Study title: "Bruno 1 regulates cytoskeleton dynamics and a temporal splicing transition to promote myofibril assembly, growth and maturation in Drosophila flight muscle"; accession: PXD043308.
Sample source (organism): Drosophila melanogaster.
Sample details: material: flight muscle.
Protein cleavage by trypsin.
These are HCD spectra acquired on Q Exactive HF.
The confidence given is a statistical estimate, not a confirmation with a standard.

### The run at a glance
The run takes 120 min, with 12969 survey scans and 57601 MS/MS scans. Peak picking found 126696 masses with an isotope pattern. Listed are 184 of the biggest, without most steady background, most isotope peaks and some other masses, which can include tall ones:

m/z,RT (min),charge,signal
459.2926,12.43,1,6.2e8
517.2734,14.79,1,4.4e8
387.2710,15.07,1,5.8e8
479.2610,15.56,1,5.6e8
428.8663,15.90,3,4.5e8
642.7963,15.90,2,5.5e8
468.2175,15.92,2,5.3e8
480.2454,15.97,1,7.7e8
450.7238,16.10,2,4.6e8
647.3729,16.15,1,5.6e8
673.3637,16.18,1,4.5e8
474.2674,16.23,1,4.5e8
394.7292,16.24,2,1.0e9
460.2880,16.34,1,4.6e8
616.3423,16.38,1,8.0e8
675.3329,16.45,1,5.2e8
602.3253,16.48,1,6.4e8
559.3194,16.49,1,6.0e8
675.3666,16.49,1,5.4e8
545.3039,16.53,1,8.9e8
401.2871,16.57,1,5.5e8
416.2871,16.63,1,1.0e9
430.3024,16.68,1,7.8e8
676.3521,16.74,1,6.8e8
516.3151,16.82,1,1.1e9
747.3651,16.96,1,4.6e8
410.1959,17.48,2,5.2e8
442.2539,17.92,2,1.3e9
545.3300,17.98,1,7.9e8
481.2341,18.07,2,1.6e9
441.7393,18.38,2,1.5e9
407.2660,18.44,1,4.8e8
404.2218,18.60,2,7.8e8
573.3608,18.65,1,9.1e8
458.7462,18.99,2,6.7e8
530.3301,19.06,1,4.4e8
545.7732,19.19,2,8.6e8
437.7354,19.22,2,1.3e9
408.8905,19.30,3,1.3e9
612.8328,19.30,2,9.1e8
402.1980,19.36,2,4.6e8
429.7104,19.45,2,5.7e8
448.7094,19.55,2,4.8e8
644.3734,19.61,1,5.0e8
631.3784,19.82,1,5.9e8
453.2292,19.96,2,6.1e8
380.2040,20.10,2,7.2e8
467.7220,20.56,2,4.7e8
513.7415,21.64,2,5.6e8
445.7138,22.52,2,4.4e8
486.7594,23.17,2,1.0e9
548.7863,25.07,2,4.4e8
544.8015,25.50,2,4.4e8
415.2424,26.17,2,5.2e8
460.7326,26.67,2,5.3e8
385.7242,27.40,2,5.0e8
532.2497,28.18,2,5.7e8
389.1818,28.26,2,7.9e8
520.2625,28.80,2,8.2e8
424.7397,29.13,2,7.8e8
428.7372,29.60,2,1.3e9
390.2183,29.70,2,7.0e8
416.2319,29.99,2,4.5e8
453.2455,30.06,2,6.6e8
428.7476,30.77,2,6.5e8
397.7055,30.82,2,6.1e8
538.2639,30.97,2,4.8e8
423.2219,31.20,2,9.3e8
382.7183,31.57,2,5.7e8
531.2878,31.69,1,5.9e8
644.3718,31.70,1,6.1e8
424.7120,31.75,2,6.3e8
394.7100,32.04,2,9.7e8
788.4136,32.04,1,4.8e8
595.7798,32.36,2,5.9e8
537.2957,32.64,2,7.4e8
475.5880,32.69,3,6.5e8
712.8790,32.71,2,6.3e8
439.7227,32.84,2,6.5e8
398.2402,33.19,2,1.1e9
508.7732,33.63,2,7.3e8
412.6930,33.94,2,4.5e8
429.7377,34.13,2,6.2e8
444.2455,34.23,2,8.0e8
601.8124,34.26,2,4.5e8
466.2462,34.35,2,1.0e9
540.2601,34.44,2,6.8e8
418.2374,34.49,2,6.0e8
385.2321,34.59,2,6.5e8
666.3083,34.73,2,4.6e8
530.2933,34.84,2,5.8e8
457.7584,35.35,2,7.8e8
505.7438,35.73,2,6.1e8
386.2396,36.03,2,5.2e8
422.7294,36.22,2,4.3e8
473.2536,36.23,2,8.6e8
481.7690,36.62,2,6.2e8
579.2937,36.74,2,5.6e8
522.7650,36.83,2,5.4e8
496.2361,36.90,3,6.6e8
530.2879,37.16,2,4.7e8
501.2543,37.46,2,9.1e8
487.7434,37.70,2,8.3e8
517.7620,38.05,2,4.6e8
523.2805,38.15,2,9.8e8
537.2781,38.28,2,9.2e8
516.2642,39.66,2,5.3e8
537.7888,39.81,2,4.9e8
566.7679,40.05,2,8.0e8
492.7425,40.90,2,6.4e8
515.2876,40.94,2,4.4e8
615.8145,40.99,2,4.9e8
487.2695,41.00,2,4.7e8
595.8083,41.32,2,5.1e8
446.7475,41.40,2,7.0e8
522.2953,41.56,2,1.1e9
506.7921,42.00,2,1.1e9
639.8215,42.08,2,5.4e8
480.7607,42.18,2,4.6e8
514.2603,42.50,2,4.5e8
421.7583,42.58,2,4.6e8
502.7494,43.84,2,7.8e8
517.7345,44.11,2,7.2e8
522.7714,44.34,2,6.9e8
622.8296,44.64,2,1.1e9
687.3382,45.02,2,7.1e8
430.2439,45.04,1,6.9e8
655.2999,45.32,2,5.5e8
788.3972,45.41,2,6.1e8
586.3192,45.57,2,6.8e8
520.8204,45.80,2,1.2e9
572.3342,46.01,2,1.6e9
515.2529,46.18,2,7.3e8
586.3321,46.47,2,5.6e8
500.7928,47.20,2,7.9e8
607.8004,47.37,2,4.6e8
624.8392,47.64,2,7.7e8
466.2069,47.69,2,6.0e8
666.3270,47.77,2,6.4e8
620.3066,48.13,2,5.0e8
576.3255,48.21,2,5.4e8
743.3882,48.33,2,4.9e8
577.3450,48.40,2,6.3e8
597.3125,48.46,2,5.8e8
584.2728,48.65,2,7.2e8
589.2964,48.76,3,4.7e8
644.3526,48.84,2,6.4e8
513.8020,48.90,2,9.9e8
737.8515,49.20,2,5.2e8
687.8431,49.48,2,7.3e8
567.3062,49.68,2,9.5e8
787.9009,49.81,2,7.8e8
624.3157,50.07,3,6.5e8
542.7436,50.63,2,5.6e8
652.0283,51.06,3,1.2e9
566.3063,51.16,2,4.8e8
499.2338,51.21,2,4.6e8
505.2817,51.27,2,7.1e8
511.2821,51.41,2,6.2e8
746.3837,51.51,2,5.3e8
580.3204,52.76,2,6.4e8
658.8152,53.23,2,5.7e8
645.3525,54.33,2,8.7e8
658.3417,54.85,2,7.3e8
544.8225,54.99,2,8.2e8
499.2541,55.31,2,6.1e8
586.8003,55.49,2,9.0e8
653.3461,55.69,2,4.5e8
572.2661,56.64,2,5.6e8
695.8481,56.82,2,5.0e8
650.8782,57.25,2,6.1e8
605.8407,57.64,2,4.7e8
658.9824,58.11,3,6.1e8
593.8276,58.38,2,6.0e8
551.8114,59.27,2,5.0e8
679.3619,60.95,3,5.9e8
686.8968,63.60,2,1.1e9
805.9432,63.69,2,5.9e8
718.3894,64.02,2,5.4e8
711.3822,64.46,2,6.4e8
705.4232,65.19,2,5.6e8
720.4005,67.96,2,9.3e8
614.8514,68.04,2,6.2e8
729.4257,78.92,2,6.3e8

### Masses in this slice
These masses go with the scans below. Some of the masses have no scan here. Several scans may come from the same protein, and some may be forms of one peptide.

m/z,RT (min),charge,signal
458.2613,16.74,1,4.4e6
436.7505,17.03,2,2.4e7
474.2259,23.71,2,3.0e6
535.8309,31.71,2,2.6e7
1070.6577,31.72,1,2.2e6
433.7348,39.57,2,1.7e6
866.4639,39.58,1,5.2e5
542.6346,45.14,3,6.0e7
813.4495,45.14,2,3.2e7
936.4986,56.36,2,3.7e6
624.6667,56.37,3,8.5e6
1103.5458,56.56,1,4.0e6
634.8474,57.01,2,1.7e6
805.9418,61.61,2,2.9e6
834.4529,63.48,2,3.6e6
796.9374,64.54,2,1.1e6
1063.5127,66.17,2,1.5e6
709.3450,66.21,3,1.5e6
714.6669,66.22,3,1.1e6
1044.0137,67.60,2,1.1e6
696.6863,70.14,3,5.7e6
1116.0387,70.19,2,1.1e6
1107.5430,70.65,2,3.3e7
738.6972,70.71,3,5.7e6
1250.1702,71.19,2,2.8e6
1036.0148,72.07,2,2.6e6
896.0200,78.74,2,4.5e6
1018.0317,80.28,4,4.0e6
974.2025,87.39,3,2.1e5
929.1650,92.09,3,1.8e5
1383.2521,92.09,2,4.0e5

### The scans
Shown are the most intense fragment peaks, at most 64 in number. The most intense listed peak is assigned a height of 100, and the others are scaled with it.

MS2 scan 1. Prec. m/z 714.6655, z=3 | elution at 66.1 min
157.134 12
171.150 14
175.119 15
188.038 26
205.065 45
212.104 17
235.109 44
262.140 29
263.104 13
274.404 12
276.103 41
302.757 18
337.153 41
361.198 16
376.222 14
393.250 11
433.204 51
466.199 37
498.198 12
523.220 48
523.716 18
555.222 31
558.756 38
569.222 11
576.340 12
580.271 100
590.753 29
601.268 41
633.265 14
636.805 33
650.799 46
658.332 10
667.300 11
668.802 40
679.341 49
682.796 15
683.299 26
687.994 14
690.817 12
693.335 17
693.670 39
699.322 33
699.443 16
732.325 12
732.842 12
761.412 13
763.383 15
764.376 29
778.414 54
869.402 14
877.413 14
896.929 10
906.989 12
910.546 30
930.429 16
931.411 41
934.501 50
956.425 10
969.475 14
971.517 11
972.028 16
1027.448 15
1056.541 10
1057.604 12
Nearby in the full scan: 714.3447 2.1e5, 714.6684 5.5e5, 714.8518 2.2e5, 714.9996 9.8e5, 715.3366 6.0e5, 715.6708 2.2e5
Suggested sequence: GM[+15.9949]ALNLEPDNVGVVVFGNDK, carrying a calcium ion in place of two protons (+37.947 Da) at an undetermined site
Conf.: 0.90
What each peak is: 262.140 (y2+), 433.204 (y4+), 580.271 (y5+), 679.341 (y6+), 778.414 (y7+), 934.501 (y9+), 650.799 (y12++), 699.322 (y13++), 877.413 (y16++), 969.475 (y18++), 205.065 (b2+), 276.103 (b3+), 690.817 (y13-NH3++), 212.104 (b3-CH4SO+), 693.335 (parent-CH4SO+++), 693.670 (parent-CH4SO+++ 13C)

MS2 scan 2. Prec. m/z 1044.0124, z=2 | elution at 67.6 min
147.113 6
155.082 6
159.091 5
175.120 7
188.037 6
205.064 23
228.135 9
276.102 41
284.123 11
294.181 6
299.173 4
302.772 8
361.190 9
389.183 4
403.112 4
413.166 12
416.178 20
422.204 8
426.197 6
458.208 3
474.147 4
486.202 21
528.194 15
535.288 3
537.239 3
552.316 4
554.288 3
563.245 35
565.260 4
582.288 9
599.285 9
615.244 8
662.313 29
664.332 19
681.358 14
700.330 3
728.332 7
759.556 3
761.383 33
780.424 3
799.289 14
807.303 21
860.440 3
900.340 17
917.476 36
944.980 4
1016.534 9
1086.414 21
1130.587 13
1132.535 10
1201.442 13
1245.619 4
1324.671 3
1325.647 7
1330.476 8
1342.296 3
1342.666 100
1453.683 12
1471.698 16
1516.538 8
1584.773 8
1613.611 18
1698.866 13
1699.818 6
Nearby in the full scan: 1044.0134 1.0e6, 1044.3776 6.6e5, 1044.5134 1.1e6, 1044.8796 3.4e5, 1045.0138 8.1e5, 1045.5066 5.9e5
Suggested sequence: GM[+15.9949]ALNLEPDNVGVVVFGN[-17.0265]DK
Conf.: 0.70
What each peak is: 147.113 (y1+), 416.178 (y4+), 563.245 (y5+), 662.313 (y6+), 761.383 (y7+), 860.440 (y8+), 917.476 (y9+), 1016.534 (y10+), 1130.587 (y11+), 1245.619 (y12+), 1342.666 (y13+), 1471.698 (y14+), 1584.773 (y15+), 205.064 (b2+), 276.102 (b3+), 389.183 (b4+), 1324.671 (y13-H2O+), 1325.647 (y13-NH3+), 1453.683 (y14-H2O+), 486.202 (b5-NH3+), 552.316 (b6-CH4SO+), 599.285 (b6-NH3+), 681.358 (b7-CH4SO+), 728.332 (b7-NH3+), 361.190 (a4+), 228.135 (internal-LN), 299.173 (internal-ALN), 426.197 (internal-PDNV), 582.288 (internal-PDNVGV)

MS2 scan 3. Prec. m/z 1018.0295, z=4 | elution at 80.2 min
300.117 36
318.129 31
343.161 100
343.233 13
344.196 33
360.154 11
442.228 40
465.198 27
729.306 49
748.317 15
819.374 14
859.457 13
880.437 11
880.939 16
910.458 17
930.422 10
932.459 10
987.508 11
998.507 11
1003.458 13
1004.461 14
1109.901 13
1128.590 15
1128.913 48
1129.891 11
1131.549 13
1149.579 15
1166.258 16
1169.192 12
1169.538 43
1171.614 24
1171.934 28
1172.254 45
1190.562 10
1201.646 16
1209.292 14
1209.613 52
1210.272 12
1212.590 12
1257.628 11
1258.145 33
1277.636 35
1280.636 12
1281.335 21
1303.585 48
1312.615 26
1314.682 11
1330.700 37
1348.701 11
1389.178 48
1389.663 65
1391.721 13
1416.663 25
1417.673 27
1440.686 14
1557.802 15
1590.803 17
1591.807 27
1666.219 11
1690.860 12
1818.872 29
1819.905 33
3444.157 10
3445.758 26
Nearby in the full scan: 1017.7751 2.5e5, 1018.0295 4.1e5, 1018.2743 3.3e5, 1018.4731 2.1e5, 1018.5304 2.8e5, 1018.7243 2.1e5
Suggested sequence: ADLEETGRVLSIGDGIARVYGLNNIQADEMVEFSSGLK selected as M+2
Conf.: 0.20
Next best: ADLEETGRVLSIGDGIARVYGLN[+0.9840]NIQADEMVEFSSGLK selected as M+1 (prob. 0.15); ADLEETGRVLSIGDGIARVYGLNN[+0.9840]IQADEMVEFSSGLK selected as M+1 (prob. 0.10)
What each peak is (top candidate): 1312.615 (y12+), 1440.686 (y13+), 1277.636 (y23++), 1819.905 (y34++), 1171.614 (b11+), 1257.628 (b24++), 1212.590 (y22-NH3++)

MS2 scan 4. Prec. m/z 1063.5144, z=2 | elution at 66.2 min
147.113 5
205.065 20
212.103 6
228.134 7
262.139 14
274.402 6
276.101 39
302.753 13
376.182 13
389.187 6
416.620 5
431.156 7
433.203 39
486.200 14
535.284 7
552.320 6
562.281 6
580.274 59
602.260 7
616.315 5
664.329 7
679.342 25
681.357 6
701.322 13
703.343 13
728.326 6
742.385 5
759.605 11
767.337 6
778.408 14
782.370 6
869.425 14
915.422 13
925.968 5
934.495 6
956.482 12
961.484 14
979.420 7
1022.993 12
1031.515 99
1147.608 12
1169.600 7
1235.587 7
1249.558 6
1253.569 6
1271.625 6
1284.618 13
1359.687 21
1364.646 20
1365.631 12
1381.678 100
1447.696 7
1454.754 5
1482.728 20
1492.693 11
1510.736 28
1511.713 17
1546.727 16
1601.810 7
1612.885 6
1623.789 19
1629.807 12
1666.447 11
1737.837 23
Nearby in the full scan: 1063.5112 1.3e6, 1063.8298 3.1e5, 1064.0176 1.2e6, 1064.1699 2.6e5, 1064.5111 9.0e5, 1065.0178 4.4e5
Against scan 1, this peptide measures about 15.96 Da lighter. The peaks in common include scan 1's b2+, b3+, y2+, y4+, y5+, y6+, y7+ and y9+. Shifted by that mass, divided by the ion's charge: that scan's y16++ to 869.425, y18++ to 961.484.
Suggested sequence: GM[+15.9949]ALNLEPDNVGVVVFGNDK with a sodium ion in place of a proton (+21.982 Da); the site is not settled
Conf.: 0.90
What each peak is: 147.113 (y1+), 262.139 (y2+), 376.182 (y3+), 433.203 (y4+), 580.274 (y5+), 679.342 (y6+), 778.408 (y7+), 934.495 (y9+), 1147.608 (y11+), 1284.618 (y12+), 1381.678 (y13+), 1510.736 (y14+), 1623.789 (y15+), 1737.837 (y16+), 869.425 (y16++), 925.968 (y17++), 961.484 (y18++), 205.065 (b2+), 276.101 (b3+), 389.187 (b4+), 616.315 (b6+), 979.420 (b9+), 1249.558 (b12+), 1447.696 (b14+), 1546.727 (b15+), 1364.646 (y13-NH3+), 1492.693 (y14-H2O+), 212.103 (b3-CH4SO+), 486.200 (b5-NH3+), 681.357 (b7-CH4SO+), 728.326 (b7-NH3+), 915.422 (b9-CH4SO+), 1031.515 (parent-CH4SO++), 228.134 (internal-LN)

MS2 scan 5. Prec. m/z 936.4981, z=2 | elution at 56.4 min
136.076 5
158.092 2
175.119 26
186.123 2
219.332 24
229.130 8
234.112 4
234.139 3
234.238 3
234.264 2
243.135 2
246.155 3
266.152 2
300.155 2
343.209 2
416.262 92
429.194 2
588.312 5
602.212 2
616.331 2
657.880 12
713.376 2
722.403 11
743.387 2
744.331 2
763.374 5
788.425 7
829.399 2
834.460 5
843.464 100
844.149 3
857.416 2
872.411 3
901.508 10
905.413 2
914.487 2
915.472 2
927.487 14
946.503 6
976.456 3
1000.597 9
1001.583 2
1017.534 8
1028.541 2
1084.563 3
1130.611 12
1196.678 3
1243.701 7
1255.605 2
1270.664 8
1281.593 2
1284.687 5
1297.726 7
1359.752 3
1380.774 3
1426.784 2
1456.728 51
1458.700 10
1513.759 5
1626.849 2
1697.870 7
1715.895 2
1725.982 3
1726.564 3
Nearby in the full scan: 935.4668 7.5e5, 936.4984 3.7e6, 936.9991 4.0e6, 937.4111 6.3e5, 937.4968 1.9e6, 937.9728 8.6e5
Suggested sequence: ADLEETGRVLSIGDGIAR
Conf.: 0.99
What each peak is: 175.119 (y1+), 246.155 (y2+), 416.262 (y4+), 588.312 (y6+), 788.425 (y8+), 901.508 (y9+), 657.880 (y13++), 722.403 (y14++), 843.464 (y16++), 300.155 (b3+), 429.194 (b4+), 872.411 (b8+), 1084.563 (b10+), 1284.687 (b12+), 1456.728 (b14+), 1513.759 (b15+), 1626.849 (b16+), 1697.870 (b17+), 158.092 (y1-NH3+), 229.130 (y2-NH3+), 1196.678 (y12-NH3+), 1297.726 (y13-NH3+), 1426.784 (y14-NH3+), 834.460 (y16-H2O++), 927.487 (parent-H2O++), 243.135 (internal-LE)
Probable co-eluting peptide: ESNYHLLASVQQSIER/2 at m/z 937.48, with 744.331 (b6+), 857.416 (b7+), 1017.534 (y9+), 1130.611 (y10+), 1243.701 (y11+)

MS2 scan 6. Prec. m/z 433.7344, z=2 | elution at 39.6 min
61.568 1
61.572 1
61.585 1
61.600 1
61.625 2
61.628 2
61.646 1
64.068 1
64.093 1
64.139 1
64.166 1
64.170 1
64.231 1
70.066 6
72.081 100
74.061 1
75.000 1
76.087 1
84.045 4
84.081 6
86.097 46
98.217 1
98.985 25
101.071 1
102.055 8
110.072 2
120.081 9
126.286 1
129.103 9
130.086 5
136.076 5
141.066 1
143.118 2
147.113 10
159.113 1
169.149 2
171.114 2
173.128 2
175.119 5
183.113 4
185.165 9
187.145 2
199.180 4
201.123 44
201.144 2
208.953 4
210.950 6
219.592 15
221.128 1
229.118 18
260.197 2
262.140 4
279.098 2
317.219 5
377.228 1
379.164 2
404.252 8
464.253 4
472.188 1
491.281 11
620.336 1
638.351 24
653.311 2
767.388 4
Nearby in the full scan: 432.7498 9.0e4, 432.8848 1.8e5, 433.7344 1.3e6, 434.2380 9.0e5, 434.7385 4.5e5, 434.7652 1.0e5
Suggested sequence: VEFSSGLK
Conf.: 0.99
What each peak is: 147.113 (y1+), 260.197 (y2+), 317.219 (y3+), 404.252 (y4+), 491.281 (y5+), 638.351 (y6+), 767.388 (y7+), 229.118 (b2+), 129.103 (y1-H2O+), 130.086 (y1-NH3+), 620.336 (y6-H2O+), 201.123 (a2+), 143.118 (internal-GL-CO), 171.114 (internal-GL), 379.164 (internal-FSSG), 72.081 (Imm-V), 84.045 (Imm-E-H2O), 84.081 (Imm-K-NH3), 86.097 (Imm-L/I), 102.055 (Imm-E), 120.081 (Imm-F)

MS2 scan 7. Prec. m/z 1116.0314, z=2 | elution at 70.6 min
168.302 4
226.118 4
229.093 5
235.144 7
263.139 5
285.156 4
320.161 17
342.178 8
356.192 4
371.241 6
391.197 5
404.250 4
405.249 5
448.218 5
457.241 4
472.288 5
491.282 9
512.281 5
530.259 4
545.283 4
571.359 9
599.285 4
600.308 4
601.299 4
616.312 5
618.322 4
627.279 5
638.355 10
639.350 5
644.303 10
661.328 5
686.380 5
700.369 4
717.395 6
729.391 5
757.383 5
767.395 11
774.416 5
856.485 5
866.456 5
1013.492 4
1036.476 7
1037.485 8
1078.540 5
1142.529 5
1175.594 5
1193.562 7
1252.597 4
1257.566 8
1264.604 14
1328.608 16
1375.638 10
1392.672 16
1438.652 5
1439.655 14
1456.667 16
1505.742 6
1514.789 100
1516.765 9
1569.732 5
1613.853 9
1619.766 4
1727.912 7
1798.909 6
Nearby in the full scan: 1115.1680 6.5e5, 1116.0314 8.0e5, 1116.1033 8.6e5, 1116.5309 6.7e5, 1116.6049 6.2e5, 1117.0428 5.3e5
Suggested sequence: VYGLNNIQADEM[+15.9949]VEFSSGLK selected as M+1
Conf.: 0.90
What each peak is: 404.250 (y4+), 491.282 (y5+), 638.355 (y6+), 767.395 (y7+), 866.456 (y8+), 1013.492 (y9+), 1142.529 (y10+), 1257.566 (y11+), 1328.608 (y12+), 1456.667 (y13+), 1569.732 (y14+), 263.139 (b2+), 320.161 (b3+), 661.328 (b6+), 774.416 (b7+), 1078.540 (y10-CH4SO+), 1193.562 (y11-CH4SO+), 1264.604 (y12-CH4SO+), 1438.652 (y13-H2O+), 1439.655 (y13-NH3+), 1505.742 (y14-CH4SO+), 530.259 (b5-NH3+), 644.303 (b6-NH3+), 757.383 (b7-NH3+), 235.144 (a2+), 285.156 (internal-GLN), 342.178 (internal-LNN), 356.192 (internal-NIQ), 448.218 (internal-YGLN)

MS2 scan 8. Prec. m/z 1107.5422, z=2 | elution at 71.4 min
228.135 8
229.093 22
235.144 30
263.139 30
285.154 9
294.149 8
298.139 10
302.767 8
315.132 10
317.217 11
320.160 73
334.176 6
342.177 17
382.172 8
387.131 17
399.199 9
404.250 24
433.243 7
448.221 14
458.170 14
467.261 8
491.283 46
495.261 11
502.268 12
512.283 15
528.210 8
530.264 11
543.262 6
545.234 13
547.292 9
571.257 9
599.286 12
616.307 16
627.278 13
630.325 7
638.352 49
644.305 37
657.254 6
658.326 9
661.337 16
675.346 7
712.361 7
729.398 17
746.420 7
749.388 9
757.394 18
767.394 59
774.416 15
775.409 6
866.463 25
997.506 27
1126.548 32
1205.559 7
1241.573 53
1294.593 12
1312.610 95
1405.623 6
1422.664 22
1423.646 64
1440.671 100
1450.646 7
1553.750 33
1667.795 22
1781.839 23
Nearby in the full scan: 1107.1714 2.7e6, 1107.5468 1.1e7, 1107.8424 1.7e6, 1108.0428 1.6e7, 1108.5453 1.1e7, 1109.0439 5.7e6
Compared with scan 6, this peptide measures about 1347.62 Da heavier. Recurring here: scan 6's y3+, y4+, y5+, y6+ and y7+.
Suggested sequence: VYGLNNIQADEMVEFSSGLK
Conf.: 0.99
What each peak is: 317.217 (y3+), 404.250 (y4+), 491.283 (y5+), 638.352 (y6+), 767.394 (y7+), 866.463 (y8+), 997.506 (y9+), 1126.548 (y10+), 1241.573 (y11+), 1312.610 (y12+), 1440.671 (y13+), 1553.750 (y14+), 1667.795 (y15+), 1781.839 (y16+), 263.139 (b2+), 320.160 (b3+), 433.243 (b4+), 547.292 (b5+), 661.337 (b6+), 774.416 (b7+), 749.388 (y7-H2O+), 1294.593 (y12-H2O+), 1422.664 (y13-H2O+), 1423.646 (y13-NH3+), 530.264 (b5-NH3+), 644.305 (b6-NH3+), 757.394 (b7-NH3+), 235.144 (a2+), 746.420 (a7+), 228.135 (internal-LN), 229.093 (internal-NN), 285.154 (internal-GLN), 315.132 (internal-QAD), 334.176 (internal-YGL), 342.177 (internal-LNN), 399.199 (internal-GLNN), 448.221 (internal-YGLN)

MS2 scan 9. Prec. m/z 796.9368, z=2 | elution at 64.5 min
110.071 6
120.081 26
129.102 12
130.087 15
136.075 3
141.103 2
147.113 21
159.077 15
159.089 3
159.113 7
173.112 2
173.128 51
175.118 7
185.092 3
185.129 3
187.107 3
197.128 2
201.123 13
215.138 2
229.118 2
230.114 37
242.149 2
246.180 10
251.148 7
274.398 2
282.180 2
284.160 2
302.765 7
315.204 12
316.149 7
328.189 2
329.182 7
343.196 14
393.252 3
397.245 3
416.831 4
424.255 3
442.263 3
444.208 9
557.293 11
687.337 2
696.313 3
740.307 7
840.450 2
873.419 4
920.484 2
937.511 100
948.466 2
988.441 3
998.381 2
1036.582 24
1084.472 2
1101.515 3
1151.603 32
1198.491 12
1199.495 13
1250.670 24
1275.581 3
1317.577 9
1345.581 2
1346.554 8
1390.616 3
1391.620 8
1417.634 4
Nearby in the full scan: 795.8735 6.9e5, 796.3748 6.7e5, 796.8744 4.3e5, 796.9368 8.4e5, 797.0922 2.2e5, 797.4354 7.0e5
Suggested sequence: TGAIVDVPVGD[-18.0106]ELLGR
Conf.: 0.65
Next best: TGAIVDVPVGDE[-18.0106]LLGR (prob. 0.20)
What each peak is (top candidate): 175.118 (y1+), 840.450 (y8+), 937.511 (y9+), 1036.582 (y10+), 1151.603 (y11+), 1250.670 (y12+), 159.077 (b2+), 230.114 (b3+), 343.196 (b4+), 442.263 (b5+), 557.293 (b6+), 920.484 (y9-NH3+), 424.255 (b5-H2O+), 315.204 (a4+), 185.129 (internal-AI), 197.128 (internal-VP), 242.149 (internal-GAI), 328.189 (internal-IVD)

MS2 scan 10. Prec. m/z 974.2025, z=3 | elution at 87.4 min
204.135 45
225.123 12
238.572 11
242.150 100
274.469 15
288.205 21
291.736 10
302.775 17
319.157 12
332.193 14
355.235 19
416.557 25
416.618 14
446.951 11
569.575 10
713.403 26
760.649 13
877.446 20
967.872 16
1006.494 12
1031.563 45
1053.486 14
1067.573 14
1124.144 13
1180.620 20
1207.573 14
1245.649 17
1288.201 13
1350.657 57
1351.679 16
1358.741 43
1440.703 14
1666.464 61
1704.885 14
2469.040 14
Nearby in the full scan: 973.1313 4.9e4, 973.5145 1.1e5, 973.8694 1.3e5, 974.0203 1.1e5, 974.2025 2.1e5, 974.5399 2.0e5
Suggested sequence: RTGAIVDVPVGDELLGRVVDALGNAIDGK selected as M+1
Conf.: 0.60
What each peak is: 204.135 (y2+), 319.157 (y3+), 713.403 (b7+), 1180.620 (b12+), 1031.563 (b20++), 1358.741 (b27++), 967.872 (parent-H2O+++), 242.150 (internal-GAI)

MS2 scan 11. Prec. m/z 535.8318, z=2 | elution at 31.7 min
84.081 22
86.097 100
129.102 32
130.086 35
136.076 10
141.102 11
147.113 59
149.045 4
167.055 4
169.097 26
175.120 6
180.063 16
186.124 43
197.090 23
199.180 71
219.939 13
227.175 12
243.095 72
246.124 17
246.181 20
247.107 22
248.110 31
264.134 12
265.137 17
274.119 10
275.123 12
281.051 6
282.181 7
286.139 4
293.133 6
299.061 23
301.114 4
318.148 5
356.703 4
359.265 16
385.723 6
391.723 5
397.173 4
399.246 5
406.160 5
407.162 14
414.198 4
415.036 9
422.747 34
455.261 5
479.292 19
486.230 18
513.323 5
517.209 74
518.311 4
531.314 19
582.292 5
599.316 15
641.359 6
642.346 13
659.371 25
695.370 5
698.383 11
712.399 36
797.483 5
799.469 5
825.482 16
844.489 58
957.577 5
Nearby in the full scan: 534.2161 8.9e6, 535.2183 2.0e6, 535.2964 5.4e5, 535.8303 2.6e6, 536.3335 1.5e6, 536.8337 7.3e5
Suggested sequence: LIK[+57.0215]QGDIVK
Conf.: 0.90
What each peak is: 147.113 (y1+), 246.181 (y2+), 359.265 (y3+), 531.314 (y5+), 659.371 (y6+), 844.489 (y7+), 422.747 (y7++), 957.577 (y8+), 479.292 (y8++), 227.175 (b2+), 712.399 (b6+), 356.703 (b6++), 825.482 (b7+), 129.102 (y1-H2O+), 130.086 (y1-NH3+), 641.359 (y6-H2O+), 642.346 (y6-NH3+), 695.370 (b6-NH3+), 199.180 (a2+), 797.483 (a7+), 286.139 (internal-GDI), 301.114 (internal-QGD), 414.198 (internal-QGDI), 486.230 (internal-K[+57.0215]QGD), 84.081 (Imm-K-NH3), 86.097 (Imm-L/I)

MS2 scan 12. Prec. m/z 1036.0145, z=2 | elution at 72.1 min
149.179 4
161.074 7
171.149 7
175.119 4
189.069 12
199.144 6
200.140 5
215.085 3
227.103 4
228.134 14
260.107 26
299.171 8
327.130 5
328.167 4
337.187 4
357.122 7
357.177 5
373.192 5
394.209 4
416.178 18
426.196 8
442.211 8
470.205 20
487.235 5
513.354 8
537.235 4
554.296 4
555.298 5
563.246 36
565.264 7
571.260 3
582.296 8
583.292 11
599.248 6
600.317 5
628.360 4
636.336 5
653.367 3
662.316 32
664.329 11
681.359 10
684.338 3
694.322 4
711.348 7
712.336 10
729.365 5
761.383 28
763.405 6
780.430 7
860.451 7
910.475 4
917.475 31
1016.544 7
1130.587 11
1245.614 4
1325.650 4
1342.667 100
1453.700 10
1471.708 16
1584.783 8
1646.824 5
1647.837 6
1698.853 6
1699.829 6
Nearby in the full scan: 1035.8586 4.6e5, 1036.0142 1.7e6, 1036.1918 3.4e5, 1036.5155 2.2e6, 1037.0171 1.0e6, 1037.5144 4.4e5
Suggested sequence: GMALNLEPDNVGVVVFGN[-17.0265]DK
Conf.: 0.65
What each peak is: 416.178 (y4+), 563.246 (y5+), 662.316 (y6+), 761.383 (y7+), 860.451 (y8+), 917.475 (y9+), 1016.544 (y10+), 1130.587 (y11+), 1245.614 (y12+), 1342.667 (y13+), 1471.708 (y14+), 1584.783 (y15+), 189.069 (b2+), 260.107 (b3+), 373.192 (b4+), 487.235 (b5+), 600.317 (b6+), 729.365 (b7+), 1325.650 (y13-NH3+), 1453.700 (y14-H2O+), 470.205 (b5-NH3+), 583.292 (b6-NH3+), 711.348 (b7-H2O+), 712.336 (b7-NH3+), 161.074 (a2+), 171.149 (internal-VV-CO), 199.144 (internal-VV), 200.140 (internal-LN-CO), 227.103 (internal-EP), 228.134 (internal-LN), 299.171 (internal-ALN), 327.130 (internal-PDN), 357.177 (internal-NLE), 426.196 (internal-PDNV)

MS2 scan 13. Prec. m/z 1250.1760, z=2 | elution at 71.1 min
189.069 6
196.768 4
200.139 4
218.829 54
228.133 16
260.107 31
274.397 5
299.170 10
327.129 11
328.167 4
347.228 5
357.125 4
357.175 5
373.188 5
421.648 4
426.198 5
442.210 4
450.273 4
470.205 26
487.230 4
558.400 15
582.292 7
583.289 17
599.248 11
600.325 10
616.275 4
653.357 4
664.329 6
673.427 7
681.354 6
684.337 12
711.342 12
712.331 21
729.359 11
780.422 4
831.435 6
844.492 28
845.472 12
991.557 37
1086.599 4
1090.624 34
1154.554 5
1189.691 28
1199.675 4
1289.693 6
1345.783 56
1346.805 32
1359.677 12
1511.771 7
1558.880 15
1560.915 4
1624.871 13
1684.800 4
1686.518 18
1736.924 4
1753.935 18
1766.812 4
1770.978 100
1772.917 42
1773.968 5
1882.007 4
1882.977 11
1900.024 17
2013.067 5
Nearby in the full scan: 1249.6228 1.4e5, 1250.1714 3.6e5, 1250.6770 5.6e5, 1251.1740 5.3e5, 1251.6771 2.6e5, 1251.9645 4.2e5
Suggested sequence: GMALNLEPDNVGVVVFGNDK[+57.0215]LIK
Conf.: 0.70
What each peak is: 558.400 (y4+), 673.427 (y5+), 844.492 (y7+), 991.557 (y8+), 1090.624 (y9+), 1189.691 (y10+), 1345.783 (y12+), 1558.880 (y14+), 1770.978 (y16+), 1900.024 (y17+), 2013.067 (y18+), 189.069 (b2+), 260.107 (b3+), 373.188 (b4+), 487.230 (b5+), 600.325 (b6+), 729.359 (b7+), 1154.554 (b11+), 1753.935 (y16-NH3+), 1882.007 (y17-H2O+), 1882.977 (y17-NH3+), 470.205 (b5-NH3+), 583.289 (b6-NH3+), 711.342 (b7-H2O+), 712.331 (b7-NH3+), 200.139 (internal-LN-CO), 228.133 (internal-LN), 299.170 (internal-ALN), 327.129 (internal-PDN), 357.175 (internal-NLE), 426.198 (internal-PDNV), 582.292 (internal-PDNVGV)

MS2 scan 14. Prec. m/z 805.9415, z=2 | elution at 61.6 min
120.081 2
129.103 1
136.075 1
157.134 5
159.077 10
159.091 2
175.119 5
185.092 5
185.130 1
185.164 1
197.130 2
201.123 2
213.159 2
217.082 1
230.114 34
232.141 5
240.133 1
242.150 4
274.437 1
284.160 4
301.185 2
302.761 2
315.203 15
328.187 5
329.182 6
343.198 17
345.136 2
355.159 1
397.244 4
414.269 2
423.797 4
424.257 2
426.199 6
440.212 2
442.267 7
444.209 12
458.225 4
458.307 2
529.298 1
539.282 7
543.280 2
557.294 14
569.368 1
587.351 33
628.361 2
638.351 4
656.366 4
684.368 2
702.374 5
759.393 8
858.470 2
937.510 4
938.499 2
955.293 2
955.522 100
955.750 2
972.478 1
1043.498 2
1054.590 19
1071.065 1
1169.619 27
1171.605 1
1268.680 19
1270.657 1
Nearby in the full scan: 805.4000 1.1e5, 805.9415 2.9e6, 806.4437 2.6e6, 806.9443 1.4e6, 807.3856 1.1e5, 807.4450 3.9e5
Suggested sequence: TGAIVDVPVGDELLGR
Conf.: 0.99
What each peak is: 175.119 (y1+), 232.141 (y2+), 458.307 (y4+), 587.351 (y5+), 702.374 (y6+), 759.393 (y7+), 858.470 (y8+), 955.522 (y9+), 1054.590 (y10+), 1169.619 (y11+), 1268.680 (y12+), 159.077 (b2+), 230.114 (b3+), 343.198 (b4+), 442.267 (b5+), 557.294 (b6+), 656.366 (b7+), 684.368 (y6-H2O+), 937.510 (y9-H2O+), 938.499 (y9-NH3+), 424.257 (b5-H2O+), 539.282 (b6-H2O+), 638.351 (b7-H2O+), 315.203 (a4+), 414.269 (a5+), 529.298 (a6+), 157.134 (internal-AI-CO), 185.130 (internal-AI), 185.164 (internal-IV-CO), 197.130 (internal-VP), 213.159 (internal-IV), 242.150 (internal-GAI), 328.187 (internal-IVD)

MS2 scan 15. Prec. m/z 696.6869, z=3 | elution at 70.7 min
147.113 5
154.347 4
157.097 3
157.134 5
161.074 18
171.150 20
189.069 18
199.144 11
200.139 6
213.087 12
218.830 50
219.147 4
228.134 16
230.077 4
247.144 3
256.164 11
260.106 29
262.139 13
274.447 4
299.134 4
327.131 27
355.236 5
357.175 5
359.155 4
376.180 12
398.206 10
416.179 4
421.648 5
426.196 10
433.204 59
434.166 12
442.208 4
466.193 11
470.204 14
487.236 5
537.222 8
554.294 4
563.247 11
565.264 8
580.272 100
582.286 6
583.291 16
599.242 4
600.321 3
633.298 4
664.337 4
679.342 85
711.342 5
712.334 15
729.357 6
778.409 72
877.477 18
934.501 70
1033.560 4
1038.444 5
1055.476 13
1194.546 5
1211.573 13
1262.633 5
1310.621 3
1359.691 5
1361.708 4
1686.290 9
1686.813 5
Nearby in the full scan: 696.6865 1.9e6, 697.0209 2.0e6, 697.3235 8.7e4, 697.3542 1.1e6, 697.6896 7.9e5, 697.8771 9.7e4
Against scan 4, this peptide measures about 37.98 Da lighter. Recurring here: that scan's y1+, y2+, y3+, y4+, y5+, y6+, y7+ and y9+. Moved by the same mass: that scan's b12+ to 1211.573.
Suggested sequence: GMALNLEPDNVGVVVFGNDK
Conf.: 0.99
What each peak is: 147.113 (y1+), 262.139 (y2+), 376.180 (y3+), 433.204 (y4+), 580.272 (y5+), 679.342 (y6+), 778.409 (y7+), 877.477 (y8+), 934.501 (y9+), 1033.560 (y10+), 1262.633 (y12+), 1359.691 (y13+), 189.069 (b2+), 260.106 (b3+), 487.236 (b5+), 600.321 (b6+), 729.357 (b7+), 1055.476 (b10+), 1211.573 (b12+), 359.155 (y3-NH3+), 416.179 (y4-NH3+), 563.247 (y5-NH3+), 470.204 (b5-NH3+), 583.291 (b6-NH3+), 711.342 (b7-H2O+), 712.334 (b7-NH3+), 1038.444 (b10-NH3+), 1194.546 (b12-NH3+), 161.074 (a2+), 157.097 (internal-VG), 171.150 (internal-VV-CO), 199.144 (internal-VV), 200.139 (internal-LN-CO), 213.087 (internal-PD), 219.147 (internal-VF-CO), 228.134 (internal-LN), 230.077 (internal-DN), 247.144 (internal-VF), 256.164 (internal-VGV), 327.131 (internal-PDN), 355.236 (internal-VGVV), 357.175 (internal-NLE), 426.196 (internal-PDNV), 434.166 (internal-FGND), 582.286 (internal-PDNVGV)

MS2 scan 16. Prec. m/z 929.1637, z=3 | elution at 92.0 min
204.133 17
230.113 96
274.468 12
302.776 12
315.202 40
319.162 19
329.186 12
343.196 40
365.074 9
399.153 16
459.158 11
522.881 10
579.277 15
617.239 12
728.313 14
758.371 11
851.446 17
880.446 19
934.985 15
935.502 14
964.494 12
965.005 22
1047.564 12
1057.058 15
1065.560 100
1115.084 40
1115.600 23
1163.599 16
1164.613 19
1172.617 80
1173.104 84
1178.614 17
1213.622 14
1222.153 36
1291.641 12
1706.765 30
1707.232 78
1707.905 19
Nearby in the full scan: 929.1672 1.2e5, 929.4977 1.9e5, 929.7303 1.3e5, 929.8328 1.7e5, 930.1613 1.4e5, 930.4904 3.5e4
Suggested sequence: TGAIVDVPVGDELLGRVVDALGNAIDGK with a sodium ion in place of a proton (+21.982 Da); the site is not settled
Conf.: 0.40
What each peak is: 204.133 (y2+), 319.162 (y3+), 1065.560 (y21++), 1115.084 (y22++), 1172.617 (y23++), 1222.153 (y24++), 230.113 (b3+), 343.196 (b4+), 964.494 (b19++), 1057.058 (y21-NH3++), 1163.599 (y23-H2O++), 1213.622 (y24-NH3++), 1047.564 (b21-H2O++), 315.202 (a4+)

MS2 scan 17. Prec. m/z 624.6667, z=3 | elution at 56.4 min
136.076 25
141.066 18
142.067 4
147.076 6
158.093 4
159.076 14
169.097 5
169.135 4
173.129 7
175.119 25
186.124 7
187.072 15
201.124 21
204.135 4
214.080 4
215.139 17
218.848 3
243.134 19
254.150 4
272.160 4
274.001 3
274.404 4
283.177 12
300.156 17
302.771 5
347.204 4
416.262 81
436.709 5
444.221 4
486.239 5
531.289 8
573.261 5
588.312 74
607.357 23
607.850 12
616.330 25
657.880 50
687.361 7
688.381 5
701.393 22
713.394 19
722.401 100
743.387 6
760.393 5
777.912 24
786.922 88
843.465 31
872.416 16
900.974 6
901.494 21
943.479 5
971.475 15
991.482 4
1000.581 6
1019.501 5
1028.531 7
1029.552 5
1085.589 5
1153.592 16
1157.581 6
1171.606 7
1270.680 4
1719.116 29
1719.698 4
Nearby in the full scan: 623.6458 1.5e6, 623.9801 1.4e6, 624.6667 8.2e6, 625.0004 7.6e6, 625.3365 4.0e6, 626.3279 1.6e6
Same neutral mass as scan 5, in a different charge state and at about the same time. Shared peaks include that scan's b3+, b8+, y1+, y4+, y6+, y13++, y14++ and y16++.
Suggested sequence: ADLEETGRVLSIGDGIAR
Conf.: 0.99
What each peak is: 175.119 (y1+), 416.262 (y4+), 531.289 (y5+), 588.312 (y6+), 701.393 (y7+), 1000.581 (y10+), 607.357 (y12++), 657.880 (y13++), 722.401 (y14++), 786.922 (y15++), 843.465 (y16++), 900.974 (y17++), 187.072 (b2+), 300.156 (b3+), 872.416 (b8+), 436.709 (b8++), 971.475 (b9+), 486.239 (b9++), 1171.606 (b11+), 158.093 (y1-NH3+), 713.394 (y14-H2O++), 777.912 (y15-H2O++), 1153.592 (b11-H2O+), 159.076 (a2+), 272.160 (a3+), 943.479 (a9+), 173.129 (internal-LS-CO), 201.124 (internal-LS), 215.139 (internal-LE-CO), 243.134 (internal-LE), 444.221 (internal-ETGR)

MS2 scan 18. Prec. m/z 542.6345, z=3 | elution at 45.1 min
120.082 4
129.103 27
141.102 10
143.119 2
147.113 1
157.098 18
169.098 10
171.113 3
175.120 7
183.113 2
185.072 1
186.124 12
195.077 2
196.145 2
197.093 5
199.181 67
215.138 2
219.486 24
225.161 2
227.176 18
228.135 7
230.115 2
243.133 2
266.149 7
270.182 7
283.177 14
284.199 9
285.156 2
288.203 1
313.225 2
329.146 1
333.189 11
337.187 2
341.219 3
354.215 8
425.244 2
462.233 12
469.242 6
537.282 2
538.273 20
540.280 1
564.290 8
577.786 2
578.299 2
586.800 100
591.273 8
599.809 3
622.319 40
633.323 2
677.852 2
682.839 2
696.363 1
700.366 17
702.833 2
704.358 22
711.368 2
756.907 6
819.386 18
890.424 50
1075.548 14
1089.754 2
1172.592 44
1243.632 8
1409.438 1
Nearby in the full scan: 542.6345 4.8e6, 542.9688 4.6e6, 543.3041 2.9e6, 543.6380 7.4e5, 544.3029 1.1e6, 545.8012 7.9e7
Suggested sequence: ILGVAPK[+57.0215]ADLEETGR
Conf.: 0.90
What each peak is: 175.120 (y1+), 333.189 (y3+), 462.233 (y4+), 591.273 (y5+), 704.358 (y6+), 819.386 (y7+), 890.424 (y8+), 1075.548 (y9+), 538.273 (y9++), 1172.592 (y10+), 586.800 (y10++), 1243.632 (y11+), 622.319 (y11++), 700.366 (y13++), 756.907 (y14++), 227.176 (b2+), 284.199 (b3+), 199.181 (a2+), 129.103 (internal-GV-CO), 141.102 (internal-AP-CO), 143.119 (internal-LG-CO), 157.098 (internal-GV), 169.098 (internal-AP), 171.113 (internal-LG), 215.138 (internal-LE-CO), 228.135 (internal-GVA), 243.133 (internal-LE), 270.182 (internal-LGV), 283.177 (internal-PK[+57.0215]), 341.219 (internal-LGVA), 354.215 (internal-APK[+57.0215]), 469.242 (internal-PK[+57.0215]AD), 711.368 (internal-PK[+57.0215]ADLE)

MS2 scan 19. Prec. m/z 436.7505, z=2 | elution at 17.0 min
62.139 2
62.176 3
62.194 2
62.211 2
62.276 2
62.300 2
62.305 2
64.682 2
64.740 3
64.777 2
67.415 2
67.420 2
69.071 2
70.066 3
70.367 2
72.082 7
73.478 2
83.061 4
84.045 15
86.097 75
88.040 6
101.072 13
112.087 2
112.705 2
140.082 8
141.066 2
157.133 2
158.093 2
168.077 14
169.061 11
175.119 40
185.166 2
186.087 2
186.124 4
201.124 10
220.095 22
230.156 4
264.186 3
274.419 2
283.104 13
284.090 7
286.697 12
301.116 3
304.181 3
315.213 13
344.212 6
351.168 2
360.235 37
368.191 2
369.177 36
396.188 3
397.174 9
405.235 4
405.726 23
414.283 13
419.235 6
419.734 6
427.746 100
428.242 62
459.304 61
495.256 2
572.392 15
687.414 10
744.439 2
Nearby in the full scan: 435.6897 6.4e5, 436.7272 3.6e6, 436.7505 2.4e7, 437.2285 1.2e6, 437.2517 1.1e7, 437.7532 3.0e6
Suggested sequence: QGDIVK[+57.0215]R
Conf.: 0.90
What each peak is: 175.119 (y1+), 360.235 (y2+), 459.304 (y3+), 572.392 (y4+), 286.697 (y4++), 687.414 (y5+), 344.212 (y5++), 744.439 (y6+), 186.087 (b2+), 301.116 (b3+), 168.077 (b2-H2O+), 169.061 (b2-NH3+), 283.104 (b3-H2O+), 284.090 (b3-NH3+), 396.188 (b4-H2O+), 397.174 (b4-NH3+), 495.256 (b5-H2O+), 101.072 (a1+), 158.093 (a2+), 427.746 (parent-H2O++), 428.242 (parent-NH3++), 72.082 (Imm-V), 84.045 (Imm-Q-NH3), 86.097 (Imm-L/I), 88.040 (Imm-D), 112.087 (Imm-R-NH3)

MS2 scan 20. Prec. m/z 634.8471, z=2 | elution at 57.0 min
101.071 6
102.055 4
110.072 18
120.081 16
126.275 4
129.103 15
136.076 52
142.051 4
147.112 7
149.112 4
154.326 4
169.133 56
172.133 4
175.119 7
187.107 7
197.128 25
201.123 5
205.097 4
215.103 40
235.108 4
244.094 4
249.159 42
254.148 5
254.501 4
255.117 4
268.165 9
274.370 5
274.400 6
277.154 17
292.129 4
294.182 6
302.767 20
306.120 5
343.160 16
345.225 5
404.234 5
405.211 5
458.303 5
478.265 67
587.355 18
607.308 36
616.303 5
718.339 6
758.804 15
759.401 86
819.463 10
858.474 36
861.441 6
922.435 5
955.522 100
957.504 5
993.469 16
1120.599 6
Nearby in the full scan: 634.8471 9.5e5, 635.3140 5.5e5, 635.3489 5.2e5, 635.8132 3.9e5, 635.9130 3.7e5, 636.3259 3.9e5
Relative to scan 14, the neutral mass is about 342.19 Da lighter. The peaks in common include that scan's y1+, y5+, y7+, y8+ and y9+. Shifted by that mass: that scan's b6+ to 215.103 (b2+ here).
Suggested sequence: VDVPVGDELLGR
Conf.: 0.99
What each peak is: 175.119 (y1+), 345.225 (y3+), 587.355 (y5+), 759.401 (y7+), 858.474 (y8+), 955.522 (y9+), 478.265 (y9++), 215.103 (b2+), 187.107 (a2+), 169.133 (internal-VP-CO), 197.128 (internal-VP), 254.148 (internal-PVG), 102.055 (Imm-E)

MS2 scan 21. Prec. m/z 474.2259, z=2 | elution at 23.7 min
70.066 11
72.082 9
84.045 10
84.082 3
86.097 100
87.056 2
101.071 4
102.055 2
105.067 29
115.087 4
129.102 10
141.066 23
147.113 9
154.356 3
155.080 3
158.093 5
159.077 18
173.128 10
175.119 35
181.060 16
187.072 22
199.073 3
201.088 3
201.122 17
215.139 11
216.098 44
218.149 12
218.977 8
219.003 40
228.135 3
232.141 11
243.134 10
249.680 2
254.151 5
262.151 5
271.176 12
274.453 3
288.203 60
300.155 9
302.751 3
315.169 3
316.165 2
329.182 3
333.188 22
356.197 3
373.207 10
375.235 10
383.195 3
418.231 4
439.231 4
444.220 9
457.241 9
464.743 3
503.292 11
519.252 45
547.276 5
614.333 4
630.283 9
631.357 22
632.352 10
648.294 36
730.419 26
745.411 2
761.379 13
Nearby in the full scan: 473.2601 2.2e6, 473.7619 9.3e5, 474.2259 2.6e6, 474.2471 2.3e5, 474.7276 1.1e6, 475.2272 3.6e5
Compared with scan 17, this peptide measures about 924.54 Da lighter. The peaks in common include that scan's b2+, b3+ and y1+.
Suggested sequence: ADLEE[+57.0215]TGR
Conf.: 0.70
Next best: ADLE[+57.0215]ETGR (prob. 0.05)
What each peak is (top candidate): 175.119 (y1+), 232.141 (y2+), 333.188 (y3+), 519.252 (y4+), 648.294 (y5+), 761.379 (y6+), 187.072 (b2+), 300.155 (b3+), 158.093 (y1-NH3+), 316.165 (y3-NH3+), 630.283 (y5-H2O+), 159.077 (a2+), 84.045 (Imm-E-H2O), 86.097 (Imm-L/I), 102.055 (Imm-E)

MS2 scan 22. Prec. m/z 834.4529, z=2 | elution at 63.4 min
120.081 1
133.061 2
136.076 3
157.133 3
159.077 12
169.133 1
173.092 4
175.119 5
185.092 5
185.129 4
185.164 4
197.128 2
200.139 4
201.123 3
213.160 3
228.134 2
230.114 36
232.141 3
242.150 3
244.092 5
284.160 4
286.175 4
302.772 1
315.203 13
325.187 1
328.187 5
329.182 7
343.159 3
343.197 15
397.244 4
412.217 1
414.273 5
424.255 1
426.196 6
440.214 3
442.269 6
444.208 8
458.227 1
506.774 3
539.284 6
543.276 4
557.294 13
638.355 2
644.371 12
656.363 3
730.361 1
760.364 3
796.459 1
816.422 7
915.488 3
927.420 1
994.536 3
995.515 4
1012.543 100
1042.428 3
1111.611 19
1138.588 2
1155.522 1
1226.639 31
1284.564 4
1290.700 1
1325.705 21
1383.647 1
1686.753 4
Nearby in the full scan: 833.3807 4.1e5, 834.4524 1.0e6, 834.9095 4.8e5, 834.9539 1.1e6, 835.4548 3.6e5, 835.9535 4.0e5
Relative to scan 14, the neutral mass is about 57.02 Da heavier. The peaks in common include scan 14's b2+, b3+, b4+, b5+, b6+, b7+, y1+ and y2+. Moved by the same mass: scan 14's y5+ to 644.371, y7+ to 816.422, y8+ to 915.488, y9+ to 1012.543, y10+ to 1111.611.
Suggested sequence: TGAIVDVPVGDE[+57.0215]LLGR
Conf.: 0.70
What each peak is: 175.119 (y1+), 232.141 (y2+), 644.371 (y5+), 816.422 (y7+), 915.488 (y8+), 1012.543 (y9+), 506.774 (y9++), 1111.611 (y10+), 1226.639 (y11+), 1325.705 (y12+), 159.077 (b2+), 230.114 (b3+), 343.197 (b4+), 442.269 (b5+), 557.294 (b6+), 656.363 (b7+), 994.536 (y9-H2O+), 995.515 (y9-NH3+), 325.187 (b4-H2O+), 424.255 (b5-H2O+), 539.284 (b6-H2O+), 638.355 (b7-H2O+), 315.203 (a4+), 414.273 (a5+), 157.133 (internal-AI-CO), 169.133 (internal-VP-CO), 185.129 (internal-AI), 185.164 (internal-IV-CO), 197.128 (internal-VP), 213.160 (internal-IV), 242.150 (internal-GAI), 328.187 (internal-IVD)

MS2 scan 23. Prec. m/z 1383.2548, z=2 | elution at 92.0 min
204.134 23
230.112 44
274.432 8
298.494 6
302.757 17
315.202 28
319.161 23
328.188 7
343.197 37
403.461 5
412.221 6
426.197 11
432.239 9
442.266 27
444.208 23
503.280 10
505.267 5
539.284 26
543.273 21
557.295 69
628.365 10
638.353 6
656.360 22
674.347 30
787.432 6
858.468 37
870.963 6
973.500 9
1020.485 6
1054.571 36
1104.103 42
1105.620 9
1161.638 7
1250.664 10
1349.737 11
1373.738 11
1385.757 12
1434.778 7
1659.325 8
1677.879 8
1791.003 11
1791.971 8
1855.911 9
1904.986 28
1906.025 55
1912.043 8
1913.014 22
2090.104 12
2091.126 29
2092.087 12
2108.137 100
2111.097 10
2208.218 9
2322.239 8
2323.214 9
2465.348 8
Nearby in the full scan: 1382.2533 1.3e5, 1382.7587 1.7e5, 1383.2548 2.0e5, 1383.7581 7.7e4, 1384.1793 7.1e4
Suggested sequence: TGAIVDVPVGDELLGRVVDALGNAIDGK selected as M+2
Conf.: 0.99
What each peak is: 204.134 (y2+), 319.161 (y3+), 503.280 (y5+), 674.347 (y7+), 787.432 (y8+), 858.468 (y9+), 973.500 (y10+), 2108.137 (y21+), 1054.571 (y21++), 1104.103 (y22++), 2322.239 (y23+), 230.112 (b3+), 343.197 (b4+), 442.266 (b5+), 557.295 (b6+), 656.360 (b7+), 1791.003 (b18+), 1906.025 (b19+), 2090.104 (y21-H2O+), 2091.126 (y21-NH3+), 539.284 (b6-H2O+), 638.353 (b7-H2O+), 315.202 (a4+), 628.365 (a7+), 1373.738 (parent-NH3++), 328.188 (internal-IVD)

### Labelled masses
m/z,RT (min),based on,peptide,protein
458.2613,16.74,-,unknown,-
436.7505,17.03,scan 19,QGDIVK[+57.0215]R,blw
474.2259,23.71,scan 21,ADLEE[+57.0215]TGR (uncertain),"blw, if the peptide is right"
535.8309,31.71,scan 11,LIK[+57.0215]QGDIVK,blw
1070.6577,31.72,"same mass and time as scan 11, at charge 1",LIK[+57.0215]QGDIVK,blw
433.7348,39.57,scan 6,VEFSSGLK,blw
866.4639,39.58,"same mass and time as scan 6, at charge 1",VEFSSGLK,blw
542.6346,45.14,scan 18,ILGVAPK[+57.0215]ADLEETGR,blw
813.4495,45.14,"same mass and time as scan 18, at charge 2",ILGVAPK[+57.0215]ADLEETGR,blw
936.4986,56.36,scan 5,ADLEETGRVLSIGDGIAR,blw
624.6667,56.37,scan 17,ADLEETGRVLSIGDGIAR,blw
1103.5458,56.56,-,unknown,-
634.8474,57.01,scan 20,VDVPVGDELLGR,blw
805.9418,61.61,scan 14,TGAIVDVPVGDELLGR,blw
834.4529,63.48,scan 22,TGAIVDVPVGDE[+57.0215]LLGR (uncertain),"blw, if the peptide is right"
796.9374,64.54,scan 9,TGAIVDVPVGD[-18.0106]ELLGR (site uncertain),blw
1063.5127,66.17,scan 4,GM[+15.9949]ALNLEPDNVGVVVFGNDK + a sodium ion in place of a proton (+21.982 Da) (site open),blw
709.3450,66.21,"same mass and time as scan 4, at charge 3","GM[+15.9949]ALNLEPDNVGVVVFGNDK and a sodium ion in place of a proton (+21.982 Da), position not fixed by the fragments",blw
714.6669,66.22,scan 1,"GM[+15.9949]ALNLEPDNVGVVVFGNDK and a calcium ion in place of two protons (+37.947 Da), position not fixed by the fragments",blw
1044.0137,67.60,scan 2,GM[+15.9949]ALNLEPDNVGVVVFGN[-17.0265]DK (uncertain),"blw, if the peptide is right"
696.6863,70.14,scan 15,GMALNLEPDNVGVVVFGNDK,blw
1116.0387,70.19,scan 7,VYGLNNIQADEM[+15.9949]VEFSSGLK selected as M+1,blw
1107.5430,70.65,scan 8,VYGLNNIQADEMVEFSSGLK,blw
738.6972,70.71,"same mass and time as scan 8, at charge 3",VYGLNNIQADEMVEFSSGLK,blw
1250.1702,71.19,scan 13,GMALNLEPDNVGVVVFGNDK[+57.0215]LIK (uncertain),"blw, if the peptide is right"
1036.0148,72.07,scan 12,GMALNLEPDNVGVVVFGN[-17.0265]DK (uncertain),"blw, if the peptide is right"
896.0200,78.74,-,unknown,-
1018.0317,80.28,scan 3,ADLEETGRVLSIGDGIARVYGLNNIQADEMVEFSSGLK selected as M+2 (only a guess),"blw, if the peptide is right"
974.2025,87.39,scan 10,RTGAIVDVPVGDELLGRVVDALGNAIDGK selected as M+1 (uncertain),"blw, if the peptide is right"
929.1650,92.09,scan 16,TGAIVDVPVGDELLGRVVDALGNAIDGK with a sodium ion in place of a proton (+21.982 Da) (unlocalised) (only a guess),"blw, if the peptide is right"
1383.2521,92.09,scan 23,TGAIVDVPVGDELLGRVVDALGNAIDGK selected as M+2,blw

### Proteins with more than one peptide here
- Scans 1, 4, 5, 6, 7, 8, 9, 11, 14, 15, 17, 18, 19, 20 and 23: 10 peptides of ATP synthase subunit alpha, mitochondrial (blw, P35381). These scans cover residues 58-160 of its 552 residues. Scans 2, 3, 10, 12, 13, 16, 21 and 22 may belong here too.